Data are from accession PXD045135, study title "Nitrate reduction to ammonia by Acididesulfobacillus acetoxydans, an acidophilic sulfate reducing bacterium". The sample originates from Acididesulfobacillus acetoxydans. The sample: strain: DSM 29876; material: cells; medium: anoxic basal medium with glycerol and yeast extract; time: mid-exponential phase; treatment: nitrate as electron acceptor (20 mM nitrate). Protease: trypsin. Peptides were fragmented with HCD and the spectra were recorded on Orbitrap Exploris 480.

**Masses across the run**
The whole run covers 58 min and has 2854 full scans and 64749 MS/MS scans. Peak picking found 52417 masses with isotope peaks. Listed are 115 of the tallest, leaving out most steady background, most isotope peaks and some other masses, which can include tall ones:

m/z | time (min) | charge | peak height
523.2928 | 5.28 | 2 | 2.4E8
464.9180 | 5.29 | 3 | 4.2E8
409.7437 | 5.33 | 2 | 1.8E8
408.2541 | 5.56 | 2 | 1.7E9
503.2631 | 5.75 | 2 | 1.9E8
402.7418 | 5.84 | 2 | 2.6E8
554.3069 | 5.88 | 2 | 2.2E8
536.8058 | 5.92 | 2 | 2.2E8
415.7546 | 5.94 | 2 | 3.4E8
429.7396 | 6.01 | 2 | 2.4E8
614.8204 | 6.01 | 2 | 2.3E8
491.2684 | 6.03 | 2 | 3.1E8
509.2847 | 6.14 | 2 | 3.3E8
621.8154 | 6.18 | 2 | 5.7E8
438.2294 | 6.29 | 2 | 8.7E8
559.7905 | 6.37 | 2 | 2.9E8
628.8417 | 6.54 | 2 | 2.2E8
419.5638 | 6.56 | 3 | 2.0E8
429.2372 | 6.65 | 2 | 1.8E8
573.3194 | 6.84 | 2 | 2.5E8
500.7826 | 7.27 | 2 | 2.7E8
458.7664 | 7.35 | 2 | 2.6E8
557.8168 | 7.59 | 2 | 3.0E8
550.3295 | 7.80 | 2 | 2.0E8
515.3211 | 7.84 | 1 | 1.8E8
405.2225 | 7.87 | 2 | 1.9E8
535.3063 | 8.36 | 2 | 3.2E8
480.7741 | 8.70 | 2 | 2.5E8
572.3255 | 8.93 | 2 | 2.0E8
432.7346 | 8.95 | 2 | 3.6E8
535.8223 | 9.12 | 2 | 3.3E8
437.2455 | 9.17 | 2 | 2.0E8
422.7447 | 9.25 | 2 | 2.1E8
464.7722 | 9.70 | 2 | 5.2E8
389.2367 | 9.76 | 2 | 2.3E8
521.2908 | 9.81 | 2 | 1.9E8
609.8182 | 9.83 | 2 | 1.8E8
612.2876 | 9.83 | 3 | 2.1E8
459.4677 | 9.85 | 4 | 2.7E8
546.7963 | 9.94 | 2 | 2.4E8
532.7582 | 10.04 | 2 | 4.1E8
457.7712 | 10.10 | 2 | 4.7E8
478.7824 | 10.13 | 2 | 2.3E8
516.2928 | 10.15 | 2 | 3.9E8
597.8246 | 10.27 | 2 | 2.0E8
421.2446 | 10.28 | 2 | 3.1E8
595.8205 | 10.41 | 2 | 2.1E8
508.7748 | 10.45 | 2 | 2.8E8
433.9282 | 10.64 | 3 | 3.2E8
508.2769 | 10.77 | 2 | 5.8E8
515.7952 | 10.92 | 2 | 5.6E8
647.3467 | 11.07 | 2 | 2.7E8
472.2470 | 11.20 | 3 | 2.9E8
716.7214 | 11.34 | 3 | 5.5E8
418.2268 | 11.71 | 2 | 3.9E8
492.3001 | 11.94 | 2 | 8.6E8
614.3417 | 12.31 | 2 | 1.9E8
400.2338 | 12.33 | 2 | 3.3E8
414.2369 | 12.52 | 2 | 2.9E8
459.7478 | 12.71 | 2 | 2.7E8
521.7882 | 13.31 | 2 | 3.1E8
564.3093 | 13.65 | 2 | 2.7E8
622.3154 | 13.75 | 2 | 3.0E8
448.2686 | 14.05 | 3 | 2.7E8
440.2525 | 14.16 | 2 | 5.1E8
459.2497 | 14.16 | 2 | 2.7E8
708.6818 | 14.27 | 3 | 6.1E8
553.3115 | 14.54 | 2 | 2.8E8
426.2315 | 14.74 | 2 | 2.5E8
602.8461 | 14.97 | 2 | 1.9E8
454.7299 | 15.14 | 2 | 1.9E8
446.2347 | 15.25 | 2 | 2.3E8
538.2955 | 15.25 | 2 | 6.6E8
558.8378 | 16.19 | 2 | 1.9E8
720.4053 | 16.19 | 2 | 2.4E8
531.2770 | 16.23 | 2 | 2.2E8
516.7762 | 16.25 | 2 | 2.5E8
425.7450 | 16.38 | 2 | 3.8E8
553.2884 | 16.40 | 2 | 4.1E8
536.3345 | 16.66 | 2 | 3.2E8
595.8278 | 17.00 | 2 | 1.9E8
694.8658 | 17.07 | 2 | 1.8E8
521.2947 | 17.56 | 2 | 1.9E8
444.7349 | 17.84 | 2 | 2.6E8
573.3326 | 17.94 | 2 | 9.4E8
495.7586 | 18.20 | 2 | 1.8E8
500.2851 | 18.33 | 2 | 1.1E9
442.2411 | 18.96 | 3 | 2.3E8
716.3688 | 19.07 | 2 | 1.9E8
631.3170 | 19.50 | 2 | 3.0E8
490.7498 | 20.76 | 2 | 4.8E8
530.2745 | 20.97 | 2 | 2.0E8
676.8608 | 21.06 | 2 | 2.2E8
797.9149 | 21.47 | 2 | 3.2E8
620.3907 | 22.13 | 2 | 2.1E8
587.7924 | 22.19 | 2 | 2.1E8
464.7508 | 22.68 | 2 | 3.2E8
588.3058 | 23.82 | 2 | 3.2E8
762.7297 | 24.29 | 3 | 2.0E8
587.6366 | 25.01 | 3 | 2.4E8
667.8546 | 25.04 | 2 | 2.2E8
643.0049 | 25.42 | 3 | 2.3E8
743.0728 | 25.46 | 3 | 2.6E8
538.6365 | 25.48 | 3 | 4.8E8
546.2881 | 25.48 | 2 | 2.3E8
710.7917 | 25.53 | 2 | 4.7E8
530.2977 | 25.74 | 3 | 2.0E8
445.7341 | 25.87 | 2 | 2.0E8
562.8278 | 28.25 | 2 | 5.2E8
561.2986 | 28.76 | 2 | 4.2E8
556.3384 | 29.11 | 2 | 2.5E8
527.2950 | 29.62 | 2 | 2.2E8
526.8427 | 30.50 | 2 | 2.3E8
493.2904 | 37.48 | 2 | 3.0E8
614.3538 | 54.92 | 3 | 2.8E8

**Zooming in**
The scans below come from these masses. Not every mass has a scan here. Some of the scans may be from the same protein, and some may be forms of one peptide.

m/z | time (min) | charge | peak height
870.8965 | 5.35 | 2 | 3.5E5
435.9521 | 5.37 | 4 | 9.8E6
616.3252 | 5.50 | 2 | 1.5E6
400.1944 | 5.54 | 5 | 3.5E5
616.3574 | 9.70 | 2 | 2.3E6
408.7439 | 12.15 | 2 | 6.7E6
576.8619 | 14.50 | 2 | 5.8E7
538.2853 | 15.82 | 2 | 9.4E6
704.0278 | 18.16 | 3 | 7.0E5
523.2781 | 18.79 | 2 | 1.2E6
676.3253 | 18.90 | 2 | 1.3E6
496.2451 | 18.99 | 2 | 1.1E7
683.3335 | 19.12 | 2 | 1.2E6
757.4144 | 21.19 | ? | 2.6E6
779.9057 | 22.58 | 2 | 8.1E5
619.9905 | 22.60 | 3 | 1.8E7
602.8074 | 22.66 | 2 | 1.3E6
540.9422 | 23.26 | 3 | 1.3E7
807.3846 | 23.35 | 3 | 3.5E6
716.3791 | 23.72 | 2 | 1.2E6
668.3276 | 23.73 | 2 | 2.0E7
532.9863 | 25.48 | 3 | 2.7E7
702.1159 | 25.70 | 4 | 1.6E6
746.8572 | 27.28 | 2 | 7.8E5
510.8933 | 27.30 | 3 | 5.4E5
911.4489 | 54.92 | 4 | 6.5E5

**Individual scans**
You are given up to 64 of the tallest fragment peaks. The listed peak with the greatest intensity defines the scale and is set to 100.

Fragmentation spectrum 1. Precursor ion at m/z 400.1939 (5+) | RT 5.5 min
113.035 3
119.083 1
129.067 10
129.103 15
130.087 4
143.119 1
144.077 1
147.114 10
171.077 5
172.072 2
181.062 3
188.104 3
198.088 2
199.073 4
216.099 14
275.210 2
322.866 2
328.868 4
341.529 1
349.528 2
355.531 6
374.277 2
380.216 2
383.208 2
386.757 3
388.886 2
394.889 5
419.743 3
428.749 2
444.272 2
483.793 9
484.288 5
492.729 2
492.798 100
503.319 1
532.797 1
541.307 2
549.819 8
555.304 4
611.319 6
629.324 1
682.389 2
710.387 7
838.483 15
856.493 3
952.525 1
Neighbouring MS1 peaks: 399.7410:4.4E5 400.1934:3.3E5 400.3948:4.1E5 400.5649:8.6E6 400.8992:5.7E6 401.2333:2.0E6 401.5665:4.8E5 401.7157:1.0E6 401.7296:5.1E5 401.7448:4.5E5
Putative IDs: no reliable match

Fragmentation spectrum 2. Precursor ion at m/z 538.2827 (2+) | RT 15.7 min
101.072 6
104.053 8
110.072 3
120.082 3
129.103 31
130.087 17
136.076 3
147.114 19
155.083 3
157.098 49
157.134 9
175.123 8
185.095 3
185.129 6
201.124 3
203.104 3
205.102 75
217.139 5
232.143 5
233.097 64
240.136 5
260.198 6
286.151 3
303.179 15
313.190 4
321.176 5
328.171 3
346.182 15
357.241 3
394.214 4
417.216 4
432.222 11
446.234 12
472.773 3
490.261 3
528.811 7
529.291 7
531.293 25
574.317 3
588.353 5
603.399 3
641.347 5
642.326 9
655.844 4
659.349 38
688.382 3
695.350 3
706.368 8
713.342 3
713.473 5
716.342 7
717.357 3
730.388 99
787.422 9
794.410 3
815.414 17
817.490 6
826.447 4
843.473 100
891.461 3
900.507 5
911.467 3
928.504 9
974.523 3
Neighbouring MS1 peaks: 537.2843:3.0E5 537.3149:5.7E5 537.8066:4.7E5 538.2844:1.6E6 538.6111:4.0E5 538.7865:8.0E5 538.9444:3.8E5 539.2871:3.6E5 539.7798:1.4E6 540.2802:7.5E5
Putative IDs: {"TMLAQVEQR": "99%"}
Fragment annotation: 303.179 -> y2+, 432.222 -> y3+, 531.293 -> y4+, 659.349 -> y5+, 730.388 -> y6+, 843.473 -> y7+, 974.523 -> y8+, 233.097 -> b2+, 346.182 -> b3+, 417.216 -> b4+, 286.151 -> y2-NH3+, 642.326 -> y5-NH3+, 321.176 -> y5-H2O++, 826.447 -> y7-NH3+, 328.171 -> b3-H2O+, 205.102 -> a2+, 157.134 -> internal LA-CO, 185.129 -> internal LA, 313.190 -> internal LAQ, 101.072 -> imm Q, 104.053 -> imm M

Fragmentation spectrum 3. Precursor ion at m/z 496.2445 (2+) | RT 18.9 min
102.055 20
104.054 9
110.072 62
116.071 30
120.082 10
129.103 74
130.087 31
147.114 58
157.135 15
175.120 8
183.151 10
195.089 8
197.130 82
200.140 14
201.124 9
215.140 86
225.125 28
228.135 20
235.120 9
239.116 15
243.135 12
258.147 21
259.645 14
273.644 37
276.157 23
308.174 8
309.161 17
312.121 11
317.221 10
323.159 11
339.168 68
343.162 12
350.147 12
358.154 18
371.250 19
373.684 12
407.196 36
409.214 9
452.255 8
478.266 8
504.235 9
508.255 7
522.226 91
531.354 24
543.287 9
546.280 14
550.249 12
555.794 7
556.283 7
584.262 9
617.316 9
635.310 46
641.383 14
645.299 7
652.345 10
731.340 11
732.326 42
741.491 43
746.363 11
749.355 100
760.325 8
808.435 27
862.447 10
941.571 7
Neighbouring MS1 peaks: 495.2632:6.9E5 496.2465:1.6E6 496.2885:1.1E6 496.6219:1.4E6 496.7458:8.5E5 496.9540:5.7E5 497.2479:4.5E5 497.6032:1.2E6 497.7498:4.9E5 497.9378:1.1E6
Putative IDs: {"ELNLDMEK": "99%"}
Fragment annotation: 147.114 -> y1+, 276.157 -> y2+, 407.196 -> y3+, 522.226 -> y4+, 635.310 -> y5+, 749.355 -> y6+, 862.447 -> y7+, 243.135 -> b2+, 129.103 -> y1-H2O+, 130.087 -> y1-NH3+, 258.147 -> y2-H2O+, 731.340 -> y6-H2O+, 732.326 -> y6-NH3+, 225.125 -> b2-H2O+, 339.168 -> b3-H2O+, 452.255 -> b4-H2O+, 102.055 -> a1+, 215.140 -> a2+, 200.140 -> internal LN-CO, 228.135 -> internal LN, 343.162 -> internal NLD, 104.054 -> imm M
Apparently also in the isolation window: THGIHAEPITLGLK/3 at m/z 496.29, with 239.116 -> b2+, 317.221 -> y3+, 531.354 -> y5+, 546.280 -> b5+, 617.316 -> b6+, 741.491 -> y7+, 746.363 -> b7+, 941.571 -> y9+

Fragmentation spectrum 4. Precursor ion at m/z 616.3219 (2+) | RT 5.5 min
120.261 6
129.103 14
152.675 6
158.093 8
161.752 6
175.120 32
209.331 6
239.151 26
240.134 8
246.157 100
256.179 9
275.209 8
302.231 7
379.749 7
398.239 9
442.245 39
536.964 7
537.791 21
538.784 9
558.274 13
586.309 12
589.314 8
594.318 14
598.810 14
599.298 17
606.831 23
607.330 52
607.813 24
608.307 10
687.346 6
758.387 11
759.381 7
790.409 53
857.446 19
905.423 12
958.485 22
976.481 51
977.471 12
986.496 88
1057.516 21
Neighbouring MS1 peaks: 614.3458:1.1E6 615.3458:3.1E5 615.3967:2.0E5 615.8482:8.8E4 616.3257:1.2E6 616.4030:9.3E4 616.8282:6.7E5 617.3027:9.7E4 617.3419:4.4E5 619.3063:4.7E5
Putative IDs: {"VRADSTGAVEAR": "90%"}
Fragment annotation: 175.120 -> y1+, 246.157 -> y2+, 790.409 -> y8+, 905.423 -> y9+, 976.481 -> y10+, 256.179 -> b2+, 442.245 -> b4+, 687.346 -> b7+, 758.387 -> b8+, 857.446 -> b9+, 986.496 -> b10+, 1057.516 -> b11+, 158.093 -> y1-NH3+, 558.274 -> y11-NH3++, 239.151 -> b2-NH3+, 607.330 -> p-H2O++, 607.813 -> p-NH3++

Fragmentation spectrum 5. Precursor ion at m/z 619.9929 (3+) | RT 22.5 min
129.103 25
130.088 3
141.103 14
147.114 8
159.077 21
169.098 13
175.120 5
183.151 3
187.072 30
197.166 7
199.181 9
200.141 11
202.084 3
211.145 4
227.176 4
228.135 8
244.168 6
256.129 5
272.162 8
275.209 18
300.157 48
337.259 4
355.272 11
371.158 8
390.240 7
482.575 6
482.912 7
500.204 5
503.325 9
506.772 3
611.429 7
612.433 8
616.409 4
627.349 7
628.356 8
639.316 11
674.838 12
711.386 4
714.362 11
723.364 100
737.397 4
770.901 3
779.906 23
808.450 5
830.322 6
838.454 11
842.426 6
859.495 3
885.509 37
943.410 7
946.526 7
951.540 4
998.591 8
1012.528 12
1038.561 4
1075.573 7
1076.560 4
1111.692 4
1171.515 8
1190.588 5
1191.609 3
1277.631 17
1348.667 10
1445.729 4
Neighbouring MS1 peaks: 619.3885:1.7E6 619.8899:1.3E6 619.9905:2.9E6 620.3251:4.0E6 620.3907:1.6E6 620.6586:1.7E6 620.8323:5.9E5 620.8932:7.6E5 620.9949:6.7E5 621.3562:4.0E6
Putative IDs: {"DAILPASDESNEILDKK": "99%"}
Fragment annotation: 147.114 -> y1+, 275.209 -> y2+, 390.240 -> y3+, 503.325 -> y4+, 616.409 -> y5+, 859.495 -> y7+, 946.526 -> y8+, 1075.573 -> y9+, 1190.588 -> y10+, 1277.631 -> y11+, 639.316 -> y11++, 1348.667 -> y12+, 674.838 -> y12++, 1445.729 -> y13+, 723.364 -> y13++, 779.906 -> y14++, 187.072 -> b2+, 300.157 -> b3+, 129.103 -> y1-H2O+, 130.088 -> y1-NH3+, 714.362 -> y13-H2O++, 770.901 -> y14-H2O++, 159.077 -> a2+, 272.162 -> a3+, 141.103 -> internal PA-CO, 169.098 -> internal PA, 183.151 -> internal LP-CO, 199.181 -> internal IL-CO, 202.084 -> internal SN, 211.145 -> internal LP, 227.176 -> internal IL, 256.129 -> internal PAS, 371.158 -> internal PASD, 500.204 -> internal PASDE

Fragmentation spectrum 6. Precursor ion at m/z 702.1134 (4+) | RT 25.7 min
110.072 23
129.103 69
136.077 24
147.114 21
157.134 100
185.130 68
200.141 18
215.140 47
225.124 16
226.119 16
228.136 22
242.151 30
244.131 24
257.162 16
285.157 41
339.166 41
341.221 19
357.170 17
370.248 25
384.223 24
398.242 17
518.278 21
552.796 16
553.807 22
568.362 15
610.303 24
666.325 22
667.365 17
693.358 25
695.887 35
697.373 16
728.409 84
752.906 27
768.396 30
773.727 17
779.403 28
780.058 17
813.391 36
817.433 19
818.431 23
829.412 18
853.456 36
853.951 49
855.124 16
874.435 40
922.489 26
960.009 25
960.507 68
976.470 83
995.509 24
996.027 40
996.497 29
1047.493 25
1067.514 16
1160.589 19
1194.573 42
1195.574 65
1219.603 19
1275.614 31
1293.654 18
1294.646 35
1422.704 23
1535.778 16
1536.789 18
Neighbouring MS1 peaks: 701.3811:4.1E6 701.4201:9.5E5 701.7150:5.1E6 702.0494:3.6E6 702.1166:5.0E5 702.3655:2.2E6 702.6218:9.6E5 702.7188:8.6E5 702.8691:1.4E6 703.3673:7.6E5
Putative IDs: {"ELNLDMEKTNLNGGAVALGHPIGASGAR": "90%"}
Fragment annotation: 518.278 -> y6+, 728.409 -> y8+, 922.489 -> y10+, 553.807 -> y12++, 667.365 -> y15++, 695.887 -> y16++, 752.906 -> y17++, 697.373 -> y22+++, 779.403 -> y24+++, 357.170 -> b3+, 693.358 -> b20+++, 225.124 -> b2-H2O+, 339.166 -> b3-H2O+, 215.140 -> a2+, 228.136 -> internal GAV, 242.151 -> internal AVA, 285.157 -> internal LNG, 341.221 -> internal LNL, 110.072 -> imm H
Apparently also in the isolation window: KDLAYFGEFGTR/2 at m/z 702.36, with 244.131 -> b2+, 666.325 -> y6+, 813.391 -> y7+, 1047.493 -> y9+, 1275.614 -> y11+

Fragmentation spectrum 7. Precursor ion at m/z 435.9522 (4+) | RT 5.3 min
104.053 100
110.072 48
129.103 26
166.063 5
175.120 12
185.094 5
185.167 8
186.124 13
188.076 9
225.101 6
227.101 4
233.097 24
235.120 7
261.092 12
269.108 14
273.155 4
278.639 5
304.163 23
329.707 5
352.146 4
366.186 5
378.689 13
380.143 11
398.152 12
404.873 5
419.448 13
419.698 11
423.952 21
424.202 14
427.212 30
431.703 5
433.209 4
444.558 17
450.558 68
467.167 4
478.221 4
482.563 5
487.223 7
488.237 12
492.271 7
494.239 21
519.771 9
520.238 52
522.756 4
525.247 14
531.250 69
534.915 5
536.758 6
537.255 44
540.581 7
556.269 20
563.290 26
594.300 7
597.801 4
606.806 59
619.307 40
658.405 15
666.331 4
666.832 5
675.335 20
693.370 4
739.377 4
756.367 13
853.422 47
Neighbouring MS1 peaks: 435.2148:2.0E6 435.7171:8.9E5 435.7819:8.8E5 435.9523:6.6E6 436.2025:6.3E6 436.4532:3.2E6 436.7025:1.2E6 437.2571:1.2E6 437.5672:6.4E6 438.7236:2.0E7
Putative IDs: {"MEMHSSGKPHVSEER": "99%"}
Fragment annotation: 175.120 -> y1+, 304.163 -> y2+, 433.209 -> y3+, 520.238 -> y4+, 619.307 -> y5+, 756.367 -> y6+, 378.689 -> y6++, 853.422 -> y7+, 427.212 -> y7++, 519.771 -> y9++, 563.290 -> y10++, 606.806 -> y11++, 404.873 -> y11+++, 675.335 -> y12++, 450.558 -> y12+++, 494.239 -> y13+++, 537.255 -> y14+++, 261.092 -> b2+, 597.801 -> y11-H2O++, 666.331 -> y12-H2O++, 233.097 -> a2+, 186.124 -> internal GK, 225.101 -> internal HS, 235.120 -> internal PH, 269.108 -> internal MH, 273.155 -> internal SGK, 380.143 -> internal EMH-H2O, 398.152 -> internal EMH, 104.053 -> imm M, 110.072 -> imm H, 666.832 -> y12-H2O++ M+1

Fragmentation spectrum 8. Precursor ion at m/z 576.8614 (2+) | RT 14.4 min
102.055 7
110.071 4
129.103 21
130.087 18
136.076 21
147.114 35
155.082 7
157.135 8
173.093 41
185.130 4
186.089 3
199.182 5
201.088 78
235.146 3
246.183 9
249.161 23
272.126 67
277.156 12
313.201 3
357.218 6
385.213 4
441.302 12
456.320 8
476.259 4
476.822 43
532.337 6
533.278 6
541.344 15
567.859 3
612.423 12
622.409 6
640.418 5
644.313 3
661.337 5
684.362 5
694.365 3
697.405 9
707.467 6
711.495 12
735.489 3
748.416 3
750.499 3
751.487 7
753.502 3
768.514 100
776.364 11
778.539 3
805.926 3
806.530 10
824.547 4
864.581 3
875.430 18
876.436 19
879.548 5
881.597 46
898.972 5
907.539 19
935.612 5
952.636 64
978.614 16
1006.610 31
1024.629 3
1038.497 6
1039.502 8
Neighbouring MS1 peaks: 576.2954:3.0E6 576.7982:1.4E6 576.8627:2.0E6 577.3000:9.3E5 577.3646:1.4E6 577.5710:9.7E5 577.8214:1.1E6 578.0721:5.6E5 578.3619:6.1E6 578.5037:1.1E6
Putative IDs: {"AEALGVRPLVK": "99%"}
Fragment annotation: 147.114 -> y1+, 246.183 -> y2+, 456.320 -> y4+, 612.423 -> y5+, 711.495 -> y6+, 768.514 -> y7+, 881.597 -> y8+, 441.302 -> y8++, 952.636 -> y9+, 476.822 -> y9++, 541.344 -> y10++, 201.088 -> b2+, 272.126 -> b3+, 385.213 -> b4+, 697.405 -> b7+, 907.539 -> b9+, 1006.610 -> b10+, 129.103 -> y1-H2O+, 130.087 -> y1-NH3+, 751.487 -> y7-NH3+, 935.612 -> y9-NH3+, 532.337 -> y10-H2O++, 173.093 -> a2+, 357.218 -> a4+, 879.548 -> a9+, 978.614 -> a10+, 567.859 -> p-H2O++, 157.135 -> internal AL-CO, 185.130 -> internal AL, 313.201 -> internal GVR, 102.055 -> imm E
Apparently also in the isolation window: IYVDQGPTMK/2 at m/z 576.29, with 277.156 -> b2+, 476.259 -> y4+, 533.278 -> y5+, 661.337 -> y6+, 776.364 -> y7+, 875.430 -> y8+, 1038.497 -> y9+

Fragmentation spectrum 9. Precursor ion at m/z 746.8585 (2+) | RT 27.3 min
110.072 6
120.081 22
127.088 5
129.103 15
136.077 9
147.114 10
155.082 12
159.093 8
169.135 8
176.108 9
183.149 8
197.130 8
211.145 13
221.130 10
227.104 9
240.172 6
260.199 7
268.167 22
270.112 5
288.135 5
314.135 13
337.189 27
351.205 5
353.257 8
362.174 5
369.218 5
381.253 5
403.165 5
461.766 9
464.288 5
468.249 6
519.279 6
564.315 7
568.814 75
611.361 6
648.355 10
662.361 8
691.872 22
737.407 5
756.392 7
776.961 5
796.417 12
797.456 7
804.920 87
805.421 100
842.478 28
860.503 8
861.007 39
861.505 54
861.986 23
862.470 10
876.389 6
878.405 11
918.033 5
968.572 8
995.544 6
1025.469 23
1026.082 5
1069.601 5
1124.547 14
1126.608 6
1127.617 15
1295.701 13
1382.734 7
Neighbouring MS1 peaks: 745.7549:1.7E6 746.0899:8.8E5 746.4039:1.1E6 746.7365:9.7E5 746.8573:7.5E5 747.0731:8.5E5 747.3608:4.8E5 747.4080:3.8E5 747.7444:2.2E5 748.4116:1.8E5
Putative IDs: {"GDPVVFSQDEFPR": "90%"}
Fragment annotation: 878.405 -> y7+, 1025.469 -> y8+, 1124.547 -> y9+, 270.112 -> b3+, 468.249 -> b5+, 120.081 -> imm F

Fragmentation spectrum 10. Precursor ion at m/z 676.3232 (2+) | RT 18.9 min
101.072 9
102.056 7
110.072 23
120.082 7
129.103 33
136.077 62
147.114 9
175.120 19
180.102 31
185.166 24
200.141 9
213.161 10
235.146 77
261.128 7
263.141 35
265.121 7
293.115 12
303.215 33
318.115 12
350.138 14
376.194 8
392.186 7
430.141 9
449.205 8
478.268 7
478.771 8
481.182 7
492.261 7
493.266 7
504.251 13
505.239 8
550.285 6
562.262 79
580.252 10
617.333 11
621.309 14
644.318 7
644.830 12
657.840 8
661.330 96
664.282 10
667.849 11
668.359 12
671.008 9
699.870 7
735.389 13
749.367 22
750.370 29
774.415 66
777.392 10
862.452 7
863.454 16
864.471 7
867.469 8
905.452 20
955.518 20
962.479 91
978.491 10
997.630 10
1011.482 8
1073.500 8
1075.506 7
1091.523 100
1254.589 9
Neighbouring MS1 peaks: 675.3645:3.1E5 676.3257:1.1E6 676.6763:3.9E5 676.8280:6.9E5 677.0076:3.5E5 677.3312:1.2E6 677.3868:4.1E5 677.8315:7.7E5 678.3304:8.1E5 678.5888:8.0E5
Putative IDs: {"LM(+15.99)NDLQESVMR": "90%"}
Fragment annotation: 175.120 -> y1+, 492.261 -> y4+, 621.309 -> y5+, 749.367 -> y6+, 862.452 -> y7+, 1091.523 -> y9+, 261.128 -> b2+, 101.072 -> imm Q, 102.056 -> imm E

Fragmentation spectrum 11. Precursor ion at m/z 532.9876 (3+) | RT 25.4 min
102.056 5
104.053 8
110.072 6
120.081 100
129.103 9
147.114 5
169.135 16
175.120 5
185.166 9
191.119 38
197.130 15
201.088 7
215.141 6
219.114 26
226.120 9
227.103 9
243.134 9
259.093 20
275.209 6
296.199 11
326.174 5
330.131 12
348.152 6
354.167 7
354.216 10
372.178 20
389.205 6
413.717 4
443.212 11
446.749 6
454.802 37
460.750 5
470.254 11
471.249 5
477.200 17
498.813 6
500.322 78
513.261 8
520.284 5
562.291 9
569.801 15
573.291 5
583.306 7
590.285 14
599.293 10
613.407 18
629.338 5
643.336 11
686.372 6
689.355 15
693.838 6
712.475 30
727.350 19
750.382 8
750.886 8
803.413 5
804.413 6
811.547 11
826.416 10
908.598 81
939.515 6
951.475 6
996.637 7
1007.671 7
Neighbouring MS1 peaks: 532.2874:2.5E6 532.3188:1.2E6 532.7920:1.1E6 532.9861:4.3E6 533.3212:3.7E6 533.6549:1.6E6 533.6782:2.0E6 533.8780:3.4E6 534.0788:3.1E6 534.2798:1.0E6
Putative IDs: {"FAEEIVPVVIPQKK": "99%"}
Fragment annotation: 147.114 -> y1+, 275.209 -> y2+, 500.322 -> y4+, 613.407 -> y5+, 712.475 -> y6+, 811.547 -> y7+, 908.598 -> y8+, 454.802 -> y8++, 1007.671 -> y9+, 219.114 -> b2+, 477.200 -> b4+, 590.285 -> b5+, 689.355 -> b6+, 129.103 -> y1-H2O+, 191.119 -> a2+, 562.291 -> a5+, 169.135 -> internal VP-CO, 197.130 -> internal VP, 201.088 -> internal AE, 215.141 -> internal EI-CO, 226.120 -> internal PQ, 243.134 -> internal EI, 259.093 -> internal EE, 296.199 -> internal VPV, 330.131 -> internal AEE, 354.167 -> internal EEI-H2O, 354.216 -> internal PQK, 372.178 -> internal EEI, 471.249 -> internal EEIV, 102.056 -> imm E, 120.081 -> imm F
Apparently also in the isolation window: IGAGHLHPHFAFVDPELVQESHAR/5 at m/z 533.68, with 175.120 -> y1+, 599.293 -> y5+, 686.372 -> b7+, 727.350 -> y6+, 826.416 -> y7+

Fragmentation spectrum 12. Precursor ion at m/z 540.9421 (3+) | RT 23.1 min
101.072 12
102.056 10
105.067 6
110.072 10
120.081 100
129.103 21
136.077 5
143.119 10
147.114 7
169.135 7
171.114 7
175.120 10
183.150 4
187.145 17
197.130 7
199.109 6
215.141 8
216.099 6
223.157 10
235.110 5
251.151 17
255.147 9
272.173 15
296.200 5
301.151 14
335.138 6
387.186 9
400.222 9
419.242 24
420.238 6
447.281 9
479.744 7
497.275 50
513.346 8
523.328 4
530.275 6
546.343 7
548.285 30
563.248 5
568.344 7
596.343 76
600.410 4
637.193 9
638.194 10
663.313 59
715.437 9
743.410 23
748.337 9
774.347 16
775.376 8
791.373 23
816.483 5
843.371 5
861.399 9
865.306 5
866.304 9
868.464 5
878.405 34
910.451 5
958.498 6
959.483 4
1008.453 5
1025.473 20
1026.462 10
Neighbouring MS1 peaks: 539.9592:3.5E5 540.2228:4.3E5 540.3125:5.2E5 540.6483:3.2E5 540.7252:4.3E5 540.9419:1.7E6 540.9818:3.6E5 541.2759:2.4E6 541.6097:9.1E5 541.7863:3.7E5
Relative to scan 9, the neutral mass is about 128.10 Da heavier. Shared peaks include that scan's y7+ and y8+. Shifted by that mass: scan 9's b5+ to 596.343 (b6+ here).
Putative IDs: {"KGDPVVFSQDEFPR": "99%"}
Fragment annotation: 175.120 -> y1+, 272.173 -> y2+, 419.242 -> y3+, 548.285 -> y4+, 663.313 -> y5+, 791.373 -> y6+, 878.405 -> y7+, 1025.473 -> y8+, 301.151 -> b3+, 497.275 -> b5+, 596.343 -> b6+, 743.410 -> b7+, 958.498 -> b9+, 255.147 -> y2-NH3+, 530.275 -> y4-H2O+, 774.347 -> y6-NH3+, 387.186 -> y6-H2O++, 1008.453 -> y8-NH3+, 568.344 -> a6+, 169.135 -> internal PV-CO, 197.130 -> internal PV, 216.099 -> internal SQ, 235.110 -> internal FS, 296.200 -> internal PVV, 101.072 -> imm Q, 102.056 -> imm E, 120.081 -> imm F
Apparently also in the isolation window: HIPVVEQTDAGLLVK/3 at m/z 540.31, with 147.114 -> y1+, 251.151 -> b2+, 546.343 -> b5+, 600.410 -> y6+, 715.437 -> y7+, 816.483 -> y8+

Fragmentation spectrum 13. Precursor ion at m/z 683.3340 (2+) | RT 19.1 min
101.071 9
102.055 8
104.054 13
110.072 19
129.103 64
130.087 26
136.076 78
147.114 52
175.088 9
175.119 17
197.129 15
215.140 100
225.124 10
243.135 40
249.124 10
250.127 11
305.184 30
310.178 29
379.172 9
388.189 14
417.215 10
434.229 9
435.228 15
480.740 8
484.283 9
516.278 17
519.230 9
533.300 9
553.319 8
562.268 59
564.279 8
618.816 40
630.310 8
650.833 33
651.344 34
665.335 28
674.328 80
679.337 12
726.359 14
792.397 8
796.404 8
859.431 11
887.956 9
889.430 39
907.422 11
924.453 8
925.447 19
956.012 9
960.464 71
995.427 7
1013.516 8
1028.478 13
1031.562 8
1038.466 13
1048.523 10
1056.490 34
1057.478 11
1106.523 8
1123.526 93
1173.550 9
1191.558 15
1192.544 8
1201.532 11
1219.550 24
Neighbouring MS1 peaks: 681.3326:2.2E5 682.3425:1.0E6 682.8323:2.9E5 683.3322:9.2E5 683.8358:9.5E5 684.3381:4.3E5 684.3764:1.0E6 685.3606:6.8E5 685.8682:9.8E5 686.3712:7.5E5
Putative IDs: {"ELYAYREMYK": "99%"}
Fragment annotation: 147.114 -> y1+, 310.178 -> y2+, 726.359 -> y5+, 889.430 -> y6+, 960.464 -> y7+, 480.740 -> y7++, 1123.526 -> y8+, 562.268 -> y8++, 618.816 -> y9++, 243.135 -> b2+, 796.404 -> b6+, 925.447 -> b7+, 1056.490 -> b8+, 1219.550 -> b9+, 129.103 -> y1-H2O+, 130.087 -> y1-NH3+, 225.124 -> b2-H2O+, 388.189 -> b3-H2O+, 1038.466 -> b8-H2O+, 1201.532 -> b9-H2O+, 102.055 -> a1+, 215.140 -> a2+, 1191.558 -> a9+, 674.328 -> p-H2O++, 104.054 -> imm M, 136.076 -> imm Y

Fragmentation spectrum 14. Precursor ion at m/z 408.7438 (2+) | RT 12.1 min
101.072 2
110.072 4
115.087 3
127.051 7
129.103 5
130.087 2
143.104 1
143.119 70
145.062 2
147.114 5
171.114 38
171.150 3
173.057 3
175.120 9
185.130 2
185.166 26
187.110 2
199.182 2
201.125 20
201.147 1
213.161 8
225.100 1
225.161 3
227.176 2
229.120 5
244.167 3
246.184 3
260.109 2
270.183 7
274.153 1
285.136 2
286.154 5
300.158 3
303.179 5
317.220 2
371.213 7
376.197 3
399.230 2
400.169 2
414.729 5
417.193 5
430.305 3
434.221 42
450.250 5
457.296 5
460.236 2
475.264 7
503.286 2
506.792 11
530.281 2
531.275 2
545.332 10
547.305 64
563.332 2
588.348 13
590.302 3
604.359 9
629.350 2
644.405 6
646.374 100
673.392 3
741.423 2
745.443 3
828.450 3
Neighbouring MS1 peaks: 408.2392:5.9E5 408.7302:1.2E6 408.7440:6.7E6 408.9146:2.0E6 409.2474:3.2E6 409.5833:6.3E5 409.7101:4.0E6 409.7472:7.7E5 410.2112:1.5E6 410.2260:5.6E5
Putative IDs: {"AVVIMQR": "99%"}
Fragment annotation: 175.120 -> y1+, 303.179 -> y2+, 434.221 -> y3+, 547.305 -> y4+, 274.153 -> y4++, 646.374 -> y5+, 745.443 -> y6+, 171.114 -> b2+, 270.183 -> b3+, 286.154 -> y2-NH3+, 417.193 -> y3-NH3+, 530.281 -> y4-NH3+, 629.350 -> y5-NH3+, 143.119 -> a2+, 185.166 -> internal VI-CO, 213.161 -> internal VI, 260.109 -> internal MQ, 101.072 -> imm Q

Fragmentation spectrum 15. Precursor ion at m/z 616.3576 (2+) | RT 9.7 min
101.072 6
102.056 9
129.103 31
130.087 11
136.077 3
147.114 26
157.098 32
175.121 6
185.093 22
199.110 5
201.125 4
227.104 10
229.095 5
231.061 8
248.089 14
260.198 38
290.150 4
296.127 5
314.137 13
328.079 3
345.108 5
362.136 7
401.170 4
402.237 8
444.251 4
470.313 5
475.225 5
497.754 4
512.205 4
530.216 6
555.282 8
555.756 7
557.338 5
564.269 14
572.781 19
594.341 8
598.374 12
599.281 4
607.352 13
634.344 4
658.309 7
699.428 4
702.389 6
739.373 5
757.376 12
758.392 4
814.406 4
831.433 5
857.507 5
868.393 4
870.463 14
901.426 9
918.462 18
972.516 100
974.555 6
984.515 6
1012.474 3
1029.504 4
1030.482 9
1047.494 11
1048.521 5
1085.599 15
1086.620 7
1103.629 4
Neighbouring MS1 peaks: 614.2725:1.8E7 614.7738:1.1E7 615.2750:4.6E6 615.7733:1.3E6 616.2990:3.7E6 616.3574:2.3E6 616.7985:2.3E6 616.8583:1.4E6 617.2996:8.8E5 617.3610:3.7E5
Putative IDs: {"TRLVQTGTDLK": "99%"}
Fragment annotation: 147.114 -> y1+, 260.198 -> y2+, 634.344 -> y6+, 974.555 -> y9+, 470.313 -> b4+, 598.374 -> b5+, 699.428 -> b6+, 972.516 -> b9+, 1085.599 -> b10+, 129.103 -> y1-H2O+, 130.087 -> y1-NH3+, 607.352 -> p-H2O++, 101.072 -> imm Q
Apparently also in the isolation window: SPESEKVLNND/2 at m/z 616.30, with 185.093 -> b2+, 248.089 -> y2+, 314.137 -> b3+, 401.170 -> b4+, 530.216 -> b5+, 658.309 -> b6+, 757.376 -> b7+, 870.463 -> b8+, 918.462 -> y8+, 1047.494 -> y9+

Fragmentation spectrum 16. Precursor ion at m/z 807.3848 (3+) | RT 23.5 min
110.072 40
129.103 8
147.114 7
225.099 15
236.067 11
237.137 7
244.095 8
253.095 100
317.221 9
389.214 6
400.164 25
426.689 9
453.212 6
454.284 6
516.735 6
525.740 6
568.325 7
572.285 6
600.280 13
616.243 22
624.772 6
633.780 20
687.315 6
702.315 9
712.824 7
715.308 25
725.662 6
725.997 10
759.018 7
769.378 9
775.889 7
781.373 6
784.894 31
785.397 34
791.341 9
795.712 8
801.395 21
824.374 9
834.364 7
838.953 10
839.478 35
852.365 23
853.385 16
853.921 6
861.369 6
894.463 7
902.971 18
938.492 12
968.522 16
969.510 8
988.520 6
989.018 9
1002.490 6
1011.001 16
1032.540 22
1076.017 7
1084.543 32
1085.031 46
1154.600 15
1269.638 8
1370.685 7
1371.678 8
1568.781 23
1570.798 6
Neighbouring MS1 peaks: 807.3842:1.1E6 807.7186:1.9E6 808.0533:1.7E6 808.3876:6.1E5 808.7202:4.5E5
Putative IDs: {"DHFTDVHPTTDWEGTINHAVK": "99%"}
Fragment annotation: 147.114 -> y1+, 317.221 -> y3+, 454.284 -> y4+, 568.325 -> y5+, 839.478 -> y8+, 968.522 -> y9+, 1154.600 -> y10+, 1269.638 -> y11+, 1370.685 -> y12+, 1568.781 -> y14+, 784.894 -> y14++, 902.971 -> y16++, 1011.001 -> y18++, 1084.543 -> y19++, 253.095 -> b2+, 400.164 -> b3+, 616.243 -> b5+, 715.308 -> b6+, 852.365 -> b7+, 426.689 -> b7++, 525.740 -> b9++, 633.780 -> b11++, 791.341 -> b13++, 129.103 -> y1-H2O+, 775.889 -> y14-H2O++, 1002.490 -> y18-NH3++, 1076.017 -> y19-NH3++, 834.364 -> b7-H2O+, 516.735 -> b9-H2O++, 624.772 -> b11-H2O++, 861.369 -> b15-H2O++, 225.099 -> a2+, 687.315 -> a6+, 824.374 -> a7+, 801.395 -> p-H2O+++, 237.137 -> internal VH, 453.212 -> internal TDVH, 110.072 -> imm H, 785.397 -> y14++ M+1, 1371.678 -> y12+ M+1

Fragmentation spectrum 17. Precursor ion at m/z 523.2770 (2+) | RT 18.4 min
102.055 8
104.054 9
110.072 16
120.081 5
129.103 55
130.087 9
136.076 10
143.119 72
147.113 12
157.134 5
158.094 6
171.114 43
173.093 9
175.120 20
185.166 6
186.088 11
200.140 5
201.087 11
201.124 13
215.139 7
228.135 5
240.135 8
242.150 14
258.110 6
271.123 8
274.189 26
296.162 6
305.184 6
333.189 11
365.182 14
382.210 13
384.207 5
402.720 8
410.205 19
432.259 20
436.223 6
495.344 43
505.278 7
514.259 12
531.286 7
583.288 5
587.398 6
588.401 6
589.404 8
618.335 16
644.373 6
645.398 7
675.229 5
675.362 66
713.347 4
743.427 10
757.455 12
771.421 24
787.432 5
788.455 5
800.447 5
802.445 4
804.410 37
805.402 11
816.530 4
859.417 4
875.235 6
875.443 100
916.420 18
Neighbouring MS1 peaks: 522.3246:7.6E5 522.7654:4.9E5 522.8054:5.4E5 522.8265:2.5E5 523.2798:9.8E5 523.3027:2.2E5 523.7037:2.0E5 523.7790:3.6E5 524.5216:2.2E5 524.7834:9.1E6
Putative IDs: {"AVAEGWVSAR": "99%"}
Fragment annotation: 175.120 -> y1+, 333.189 -> y3+, 432.259 -> y4+, 618.335 -> y5+, 675.362 -> y6+, 804.410 -> y7+, 875.443 -> y8+, 171.114 -> b2+, 242.150 -> b3+, 158.094 -> y1-NH3+, 410.205 -> b5-H2O+, 143.119 -> a2+, 173.093 -> internal AE-CO, 201.087 -> internal AE, 258.110 -> internal AEG, 102.055 -> imm E

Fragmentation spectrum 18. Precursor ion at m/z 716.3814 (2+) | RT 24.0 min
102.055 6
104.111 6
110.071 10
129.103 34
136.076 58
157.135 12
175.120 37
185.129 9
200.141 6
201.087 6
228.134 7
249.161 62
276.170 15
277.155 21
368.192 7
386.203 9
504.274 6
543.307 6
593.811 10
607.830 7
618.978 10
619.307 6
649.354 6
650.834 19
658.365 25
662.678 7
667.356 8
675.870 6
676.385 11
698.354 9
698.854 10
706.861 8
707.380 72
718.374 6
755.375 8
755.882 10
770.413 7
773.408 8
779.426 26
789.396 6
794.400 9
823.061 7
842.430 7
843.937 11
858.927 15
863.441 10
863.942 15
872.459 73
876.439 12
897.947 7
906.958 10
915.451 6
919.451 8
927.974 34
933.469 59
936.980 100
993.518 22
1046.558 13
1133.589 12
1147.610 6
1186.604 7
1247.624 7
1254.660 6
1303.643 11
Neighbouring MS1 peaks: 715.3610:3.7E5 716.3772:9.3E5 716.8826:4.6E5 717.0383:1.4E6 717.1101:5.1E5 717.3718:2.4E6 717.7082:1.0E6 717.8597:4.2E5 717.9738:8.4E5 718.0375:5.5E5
Putative IDs: {"ALNSLGGTVDIDTR": "99%"}
Fragment annotation: 175.120 -> y1+, 276.170 -> y2+, 504.274 -> y4+, 619.307 -> y5+, 718.374 -> y6+, 876.439 -> y8+, 933.469 -> y9+, 1046.558 -> y10+, 1133.589 -> y11+, 1247.624 -> y12+, 185.129 -> b2+, 386.203 -> b4+, 915.451 -> y9-H2O+, 368.192 -> b4-H2O+, 157.135 -> a2+, 707.380 -> p-H2O++, 228.134 -> internal LGG

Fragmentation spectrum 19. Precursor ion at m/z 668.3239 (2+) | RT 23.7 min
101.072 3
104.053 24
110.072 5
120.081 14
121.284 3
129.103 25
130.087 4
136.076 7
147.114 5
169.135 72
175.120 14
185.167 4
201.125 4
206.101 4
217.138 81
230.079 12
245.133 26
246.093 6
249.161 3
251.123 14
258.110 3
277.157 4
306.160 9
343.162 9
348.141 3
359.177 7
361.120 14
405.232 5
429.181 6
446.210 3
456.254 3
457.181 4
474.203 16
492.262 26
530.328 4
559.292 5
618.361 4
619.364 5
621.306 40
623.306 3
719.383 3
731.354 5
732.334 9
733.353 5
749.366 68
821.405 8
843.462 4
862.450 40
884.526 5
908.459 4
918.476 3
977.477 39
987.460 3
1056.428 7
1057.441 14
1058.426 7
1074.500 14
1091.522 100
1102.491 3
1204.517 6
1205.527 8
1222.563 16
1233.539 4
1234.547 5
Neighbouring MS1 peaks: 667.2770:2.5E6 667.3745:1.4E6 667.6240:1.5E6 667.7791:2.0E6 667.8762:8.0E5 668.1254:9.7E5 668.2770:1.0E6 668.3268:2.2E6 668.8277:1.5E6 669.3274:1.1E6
Relative to scan 10, the neutral mass is about 16.00 Da lighter. The peaks in common include that scan's y1+, y4+, y5+, y6+, y7+ and y9+. Moved by the same mass: scan 10's b2+ to 245.133.
Putative IDs: {"LMNDLQESVMR": "90%"}
Fragment annotation: 175.120 -> y1+, 306.160 -> y2+, 405.232 -> y3+, 492.262 -> y4+, 621.306 -> y5+, 749.366 -> y6+, 862.450 -> y7+, 977.477 -> y8+, 1091.522 -> y9+, 1222.563 -> y10+, 245.133 -> b2+, 359.177 -> b3+, 474.203 -> b4+, 731.354 -> y6-H2O+, 732.334 -> y6-NH3+, 1074.500 -> y9-NH3+, 1205.527 -> y10-NH3+, 457.181 -> b4-NH3+, 217.138 -> a2+, 446.210 -> a4+, 230.079 -> internal ND, 246.093 -> internal MN, 258.110 -> internal QE, 343.162 -> internal NDL, 361.120 -> internal MND, 101.072 -> imm Q, 104.053 -> imm M

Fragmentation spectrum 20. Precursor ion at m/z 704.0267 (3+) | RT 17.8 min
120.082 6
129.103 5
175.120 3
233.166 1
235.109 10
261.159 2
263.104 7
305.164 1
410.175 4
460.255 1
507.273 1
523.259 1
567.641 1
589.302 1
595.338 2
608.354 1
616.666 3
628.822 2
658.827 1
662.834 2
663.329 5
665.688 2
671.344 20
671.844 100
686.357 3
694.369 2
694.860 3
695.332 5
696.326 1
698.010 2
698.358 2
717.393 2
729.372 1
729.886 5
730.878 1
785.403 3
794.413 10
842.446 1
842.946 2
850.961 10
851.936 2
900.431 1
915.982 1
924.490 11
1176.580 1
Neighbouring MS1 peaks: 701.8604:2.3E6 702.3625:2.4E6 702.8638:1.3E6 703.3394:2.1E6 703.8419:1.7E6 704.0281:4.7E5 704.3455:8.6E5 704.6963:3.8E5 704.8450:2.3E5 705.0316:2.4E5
Putative IDs: {"DFFLEAGDRDKVKEAQNK": "99%"}
Fragment annotation: 261.159 -> y2+, 460.255 -> y4+, 589.302 -> y5+, 717.393 -> y6+, 608.354 -> y10++, 694.369 -> y12++, 729.886 -> y13++, 794.413 -> y14++, 850.961 -> y15++, 567.641 -> y15+++, 924.490 -> y16++, 616.666 -> y16+++, 665.688 -> y17+++, 263.104 -> b2+, 410.175 -> b3+, 523.259 -> b4+, 129.103 -> y1-H2O+, 785.403 -> y14-H2O++, 842.446 -> y15-NH3++, 915.982 -> y16-NH3++, 235.109 -> a2+, 698.358 -> p-NH3+++, 120.082 -> imm F, 842.946 -> y15-NH3++ M+1

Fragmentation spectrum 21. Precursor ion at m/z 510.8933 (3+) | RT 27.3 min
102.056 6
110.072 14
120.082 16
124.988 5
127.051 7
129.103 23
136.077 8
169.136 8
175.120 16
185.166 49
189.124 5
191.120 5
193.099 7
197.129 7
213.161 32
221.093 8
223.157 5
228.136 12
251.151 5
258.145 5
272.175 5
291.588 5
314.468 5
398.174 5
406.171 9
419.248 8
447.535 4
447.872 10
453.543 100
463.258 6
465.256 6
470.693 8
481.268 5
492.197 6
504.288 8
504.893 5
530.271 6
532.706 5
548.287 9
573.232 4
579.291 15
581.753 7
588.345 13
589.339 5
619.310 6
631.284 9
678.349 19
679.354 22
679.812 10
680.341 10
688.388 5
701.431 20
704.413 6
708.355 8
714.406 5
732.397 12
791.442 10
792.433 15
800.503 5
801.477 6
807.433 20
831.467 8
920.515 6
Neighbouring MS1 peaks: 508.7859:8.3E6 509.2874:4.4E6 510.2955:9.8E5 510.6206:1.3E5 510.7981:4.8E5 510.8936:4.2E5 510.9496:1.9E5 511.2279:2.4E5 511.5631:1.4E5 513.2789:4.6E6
Putative IDs: {"GDPVVFSQDEFPR with a calcium ion in place of two protons (+37.947 Da) (unlocalised)": "40%", "something else": "60%"}
Fragment annotation: 175.120 -> y1+, 272.175 -> y2+, 419.248 -> y3+, 548.287 -> y4+, 581.753 -> y9++, 631.284 -> y10++, 679.812 -> y11++, 453.543 -> y11+++, 530.271 -> y4-H2O+, 573.232 -> y9-NH3++, 504.893 -> p-H2O+++, 102.056 -> imm E, 120.082 -> imm F

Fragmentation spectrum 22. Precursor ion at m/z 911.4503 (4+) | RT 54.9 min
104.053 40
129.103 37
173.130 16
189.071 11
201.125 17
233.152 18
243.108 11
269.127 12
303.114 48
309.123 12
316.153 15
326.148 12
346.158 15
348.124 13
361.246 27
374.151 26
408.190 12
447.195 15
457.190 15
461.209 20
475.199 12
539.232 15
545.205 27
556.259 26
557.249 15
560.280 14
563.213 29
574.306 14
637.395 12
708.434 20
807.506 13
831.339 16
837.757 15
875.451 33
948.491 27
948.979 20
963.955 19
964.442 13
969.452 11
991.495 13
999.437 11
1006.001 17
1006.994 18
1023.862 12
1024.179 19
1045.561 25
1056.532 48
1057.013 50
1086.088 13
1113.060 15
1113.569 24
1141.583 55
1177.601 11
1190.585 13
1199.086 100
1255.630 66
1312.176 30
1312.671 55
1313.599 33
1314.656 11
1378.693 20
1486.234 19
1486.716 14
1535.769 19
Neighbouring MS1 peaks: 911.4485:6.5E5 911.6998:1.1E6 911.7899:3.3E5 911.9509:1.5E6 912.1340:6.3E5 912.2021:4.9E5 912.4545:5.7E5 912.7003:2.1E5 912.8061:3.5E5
Putative IDs: {"MGNATVVDTMIIDGLTDAFHNIHMGLTAENIAEK": "90%"}
Fragment annotation: 875.451 -> y8+, 1045.561 -> y10+, 948.491 -> y17++, 1006.001 -> y18++, 1056.532 -> y19++, 1113.060 -> y20++, 1141.583 -> y21++, 1199.086 -> y22++, 1255.630 -> y23++, 1312.176 -> y24++, 1023.862 -> y28+++, 189.071 -> b2+, 303.114 -> b3+, 374.151 -> b4+, 475.199 -> b5+, 129.103 -> y1-H2O+, 1190.585 -> y22-NH3++, 457.190 -> b5-H2O+, 556.259 -> b6-H2O+, 557.249 -> b6-NH3+, 346.158 -> a4+, 173.130 -> internal TV-CO, 201.125 -> internal TV, 243.108 -> internal GNA, 316.153 -> internal VDT, 348.124 -> internal DTM, 447.195 -> internal VDTM, 461.209 -> internal DTMI, 104.053 -> imm M, 1113.569 -> y20++ M+1, 1312.671 -> y24++ M+1
Apparently also in the isolation window: TGDASMPGNPALNSSDLANLVAYLKTL/3 at m/z 911.80, with 233.152 -> y2+, 361.246 -> y3+, 637.395 -> y5+, 708.434 -> y6+, 807.506 -> y7+, 831.339 -> b9+

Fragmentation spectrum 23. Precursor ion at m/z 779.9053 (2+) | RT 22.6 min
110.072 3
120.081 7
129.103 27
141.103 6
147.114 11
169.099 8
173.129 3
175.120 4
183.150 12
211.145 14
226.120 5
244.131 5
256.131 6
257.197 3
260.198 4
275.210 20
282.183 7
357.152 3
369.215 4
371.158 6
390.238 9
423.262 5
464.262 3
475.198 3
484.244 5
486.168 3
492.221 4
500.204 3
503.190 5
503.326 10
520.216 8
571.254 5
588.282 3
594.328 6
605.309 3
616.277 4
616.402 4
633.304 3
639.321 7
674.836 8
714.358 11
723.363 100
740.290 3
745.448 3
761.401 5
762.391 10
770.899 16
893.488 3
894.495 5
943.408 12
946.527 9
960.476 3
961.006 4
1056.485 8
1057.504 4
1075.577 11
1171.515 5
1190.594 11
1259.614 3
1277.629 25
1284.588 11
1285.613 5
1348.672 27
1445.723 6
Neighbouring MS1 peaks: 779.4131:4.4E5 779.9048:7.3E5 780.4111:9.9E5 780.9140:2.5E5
Relative to scan 5, the neutral mass is about 299.16 Da lighter. Shared peaks include that scan's y9+, y10+, y11+, y11++, y12+, y12++, y13+ and y13++.
Putative IDs: {"LPASDESNEILDKK": "99%"}
Fragment annotation: 147.114 -> y1+, 275.210 -> y2+, 390.238 -> y3+, 503.326 -> y4+, 616.402 -> y5+, 745.448 -> y6+, 946.527 -> y8+, 1075.577 -> y9+, 1190.594 -> y10+, 1277.629 -> y11+, 639.321 -> y11++, 1348.672 -> y12+, 674.836 -> y12++, 1445.723 -> y13+, 723.363 -> y13++, 211.145 -> b2+, 282.183 -> b3+, 369.215 -> b4+, 484.244 -> b5+, 943.408 -> b9+, 1056.485 -> b10+, 1284.588 -> b12+, 129.103 -> y1-H2O+, 257.197 -> y2-H2O+, 1259.614 -> y11-H2O+, 714.358 -> y13-H2O++, 183.150 -> a2+, 770.899 -> p-H2O++, 141.103 -> internal PA-CO, 169.099 -> internal PA, 244.131 -> internal DK, 256.131 -> internal PAS, 371.158 -> internal PASD, 500.204 -> internal PASDE

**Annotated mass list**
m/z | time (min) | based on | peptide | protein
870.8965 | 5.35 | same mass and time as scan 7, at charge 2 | MEMHSSGKPHVSEER | Ferredoxin (A0A8S0X4P3)
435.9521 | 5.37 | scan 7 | MEMHSSGKPHVSEER | Ferredoxin (A0A8S0X4P3)
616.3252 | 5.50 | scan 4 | VRADSTGAVEAR | Chemotaxis protein CheA (A0A8S0VYF8)
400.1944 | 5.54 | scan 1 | unknown | -
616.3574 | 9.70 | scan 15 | TRLVQTGTDLK | Chemotaxis protein CheA (A0A8S0VYF8)
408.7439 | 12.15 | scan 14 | AVVIMQR | Chemotaxis protein CheA (A0A8S0VYF8)
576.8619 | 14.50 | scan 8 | AEALGVRPLVK | Acetyl-CoA acetyltransferase (A0A8S0XVR6)
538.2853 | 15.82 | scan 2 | TMLAQVEQR | Chemotaxis protein CheA (A0A8S0VYF8)
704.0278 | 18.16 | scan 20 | DFFLEAGDRDKVKEAQNK | Chemotaxis protein CheA (A0A8S0VYF8)
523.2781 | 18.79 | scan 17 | AVAEGWVSAR | Chemotaxis protein CheA (A0A8S0VYF8)
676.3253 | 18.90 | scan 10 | LM(+15.99)NDLQESVMR | Chemotaxis protein CheA (A0A8S0VYF8)
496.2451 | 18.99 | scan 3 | ELNLDMEK | Acetyl-CoA acetyltransferase (A0A8S0XVR6)
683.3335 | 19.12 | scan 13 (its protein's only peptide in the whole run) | ELYAYREMYK | Transport permease protein (A0A8S0VVI5) (rests on one peptide)
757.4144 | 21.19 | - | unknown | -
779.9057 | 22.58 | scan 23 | LPASDESNEILDKK | Ferredoxin (A0A8S0X4P3)
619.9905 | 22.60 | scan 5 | DAILPASDESNEILDKK | Ferredoxin (A0A8S0X4P3)
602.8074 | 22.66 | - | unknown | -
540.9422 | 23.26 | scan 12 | KGDPVVFSQDEFPR | Acetyl-CoA acetyltransferase (A0A8S0XVR6)
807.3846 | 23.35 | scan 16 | DHFTDVHPTTDWEGTINHAVK | Ferredoxin (A0A8S0X4P3)
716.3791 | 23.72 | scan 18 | ALNSLGGTVDIDTR | Chemotaxis protein CheA (A0A8S0VYF8)
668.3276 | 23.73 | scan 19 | LMNDLQESVMR | Chemotaxis protein CheA (A0A8S0VYF8)
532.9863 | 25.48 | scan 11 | FAEEIVPVVIPQKK | Acetyl-CoA acetyltransferase (A0A8S0XVR6)
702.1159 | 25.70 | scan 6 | ELNLDMEKTNLNGGAVALGHPIGASGAR | Acetyl-CoA acetyltransferase (A0A8S0XVR6)
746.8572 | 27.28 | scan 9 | GDPVVFSQDEFPR | Acetyl-CoA acetyltransferase (A0A8S0XVR6)
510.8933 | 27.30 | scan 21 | GDPVVFSQDEFPR with a calcium ion in place of two protons (+37.947 Da) (unlocalised) (only a guess) | Acetyl-CoA acetyltransferase (A0A8S0XVR6), if the peptide is right
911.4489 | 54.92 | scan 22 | MGNATVVDTMIIDGLTDAFHNIHMGLTAENIAEK | Acetyl-CoA acetyltransferase (A0A8S0XVR6)

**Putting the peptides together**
- Scans 2, 4, 10, 14, 15, 17, 18, 19 and 20: 8 peptides of Chemotaxis protein CheA (DEACI_0275, A0A8S0VYF8). These scans cover residues 108-116, 180-191, 199-216, 238-244, 368-378, 400-410, 521-530 and 569-582 of its 735 residues.
- Scans 3, 6, 8, 9, 11, 12 and 22: 7 peptides of Acetyl-CoA acetyltransferase (DEACI_1120, A0A8S0XVR6). These scans cover residues 134-167, 195-221, 265-275 and 330-357 of its 392 residues. Scan 21 may belong here too.
- Scans 5, 7, 16 and 23: 4 peptides of Ferredoxin (DEACI_1613, A0A8S0X4P3). These scans cover residues 182-196, 239-255 and 335-355 of its 368 residues.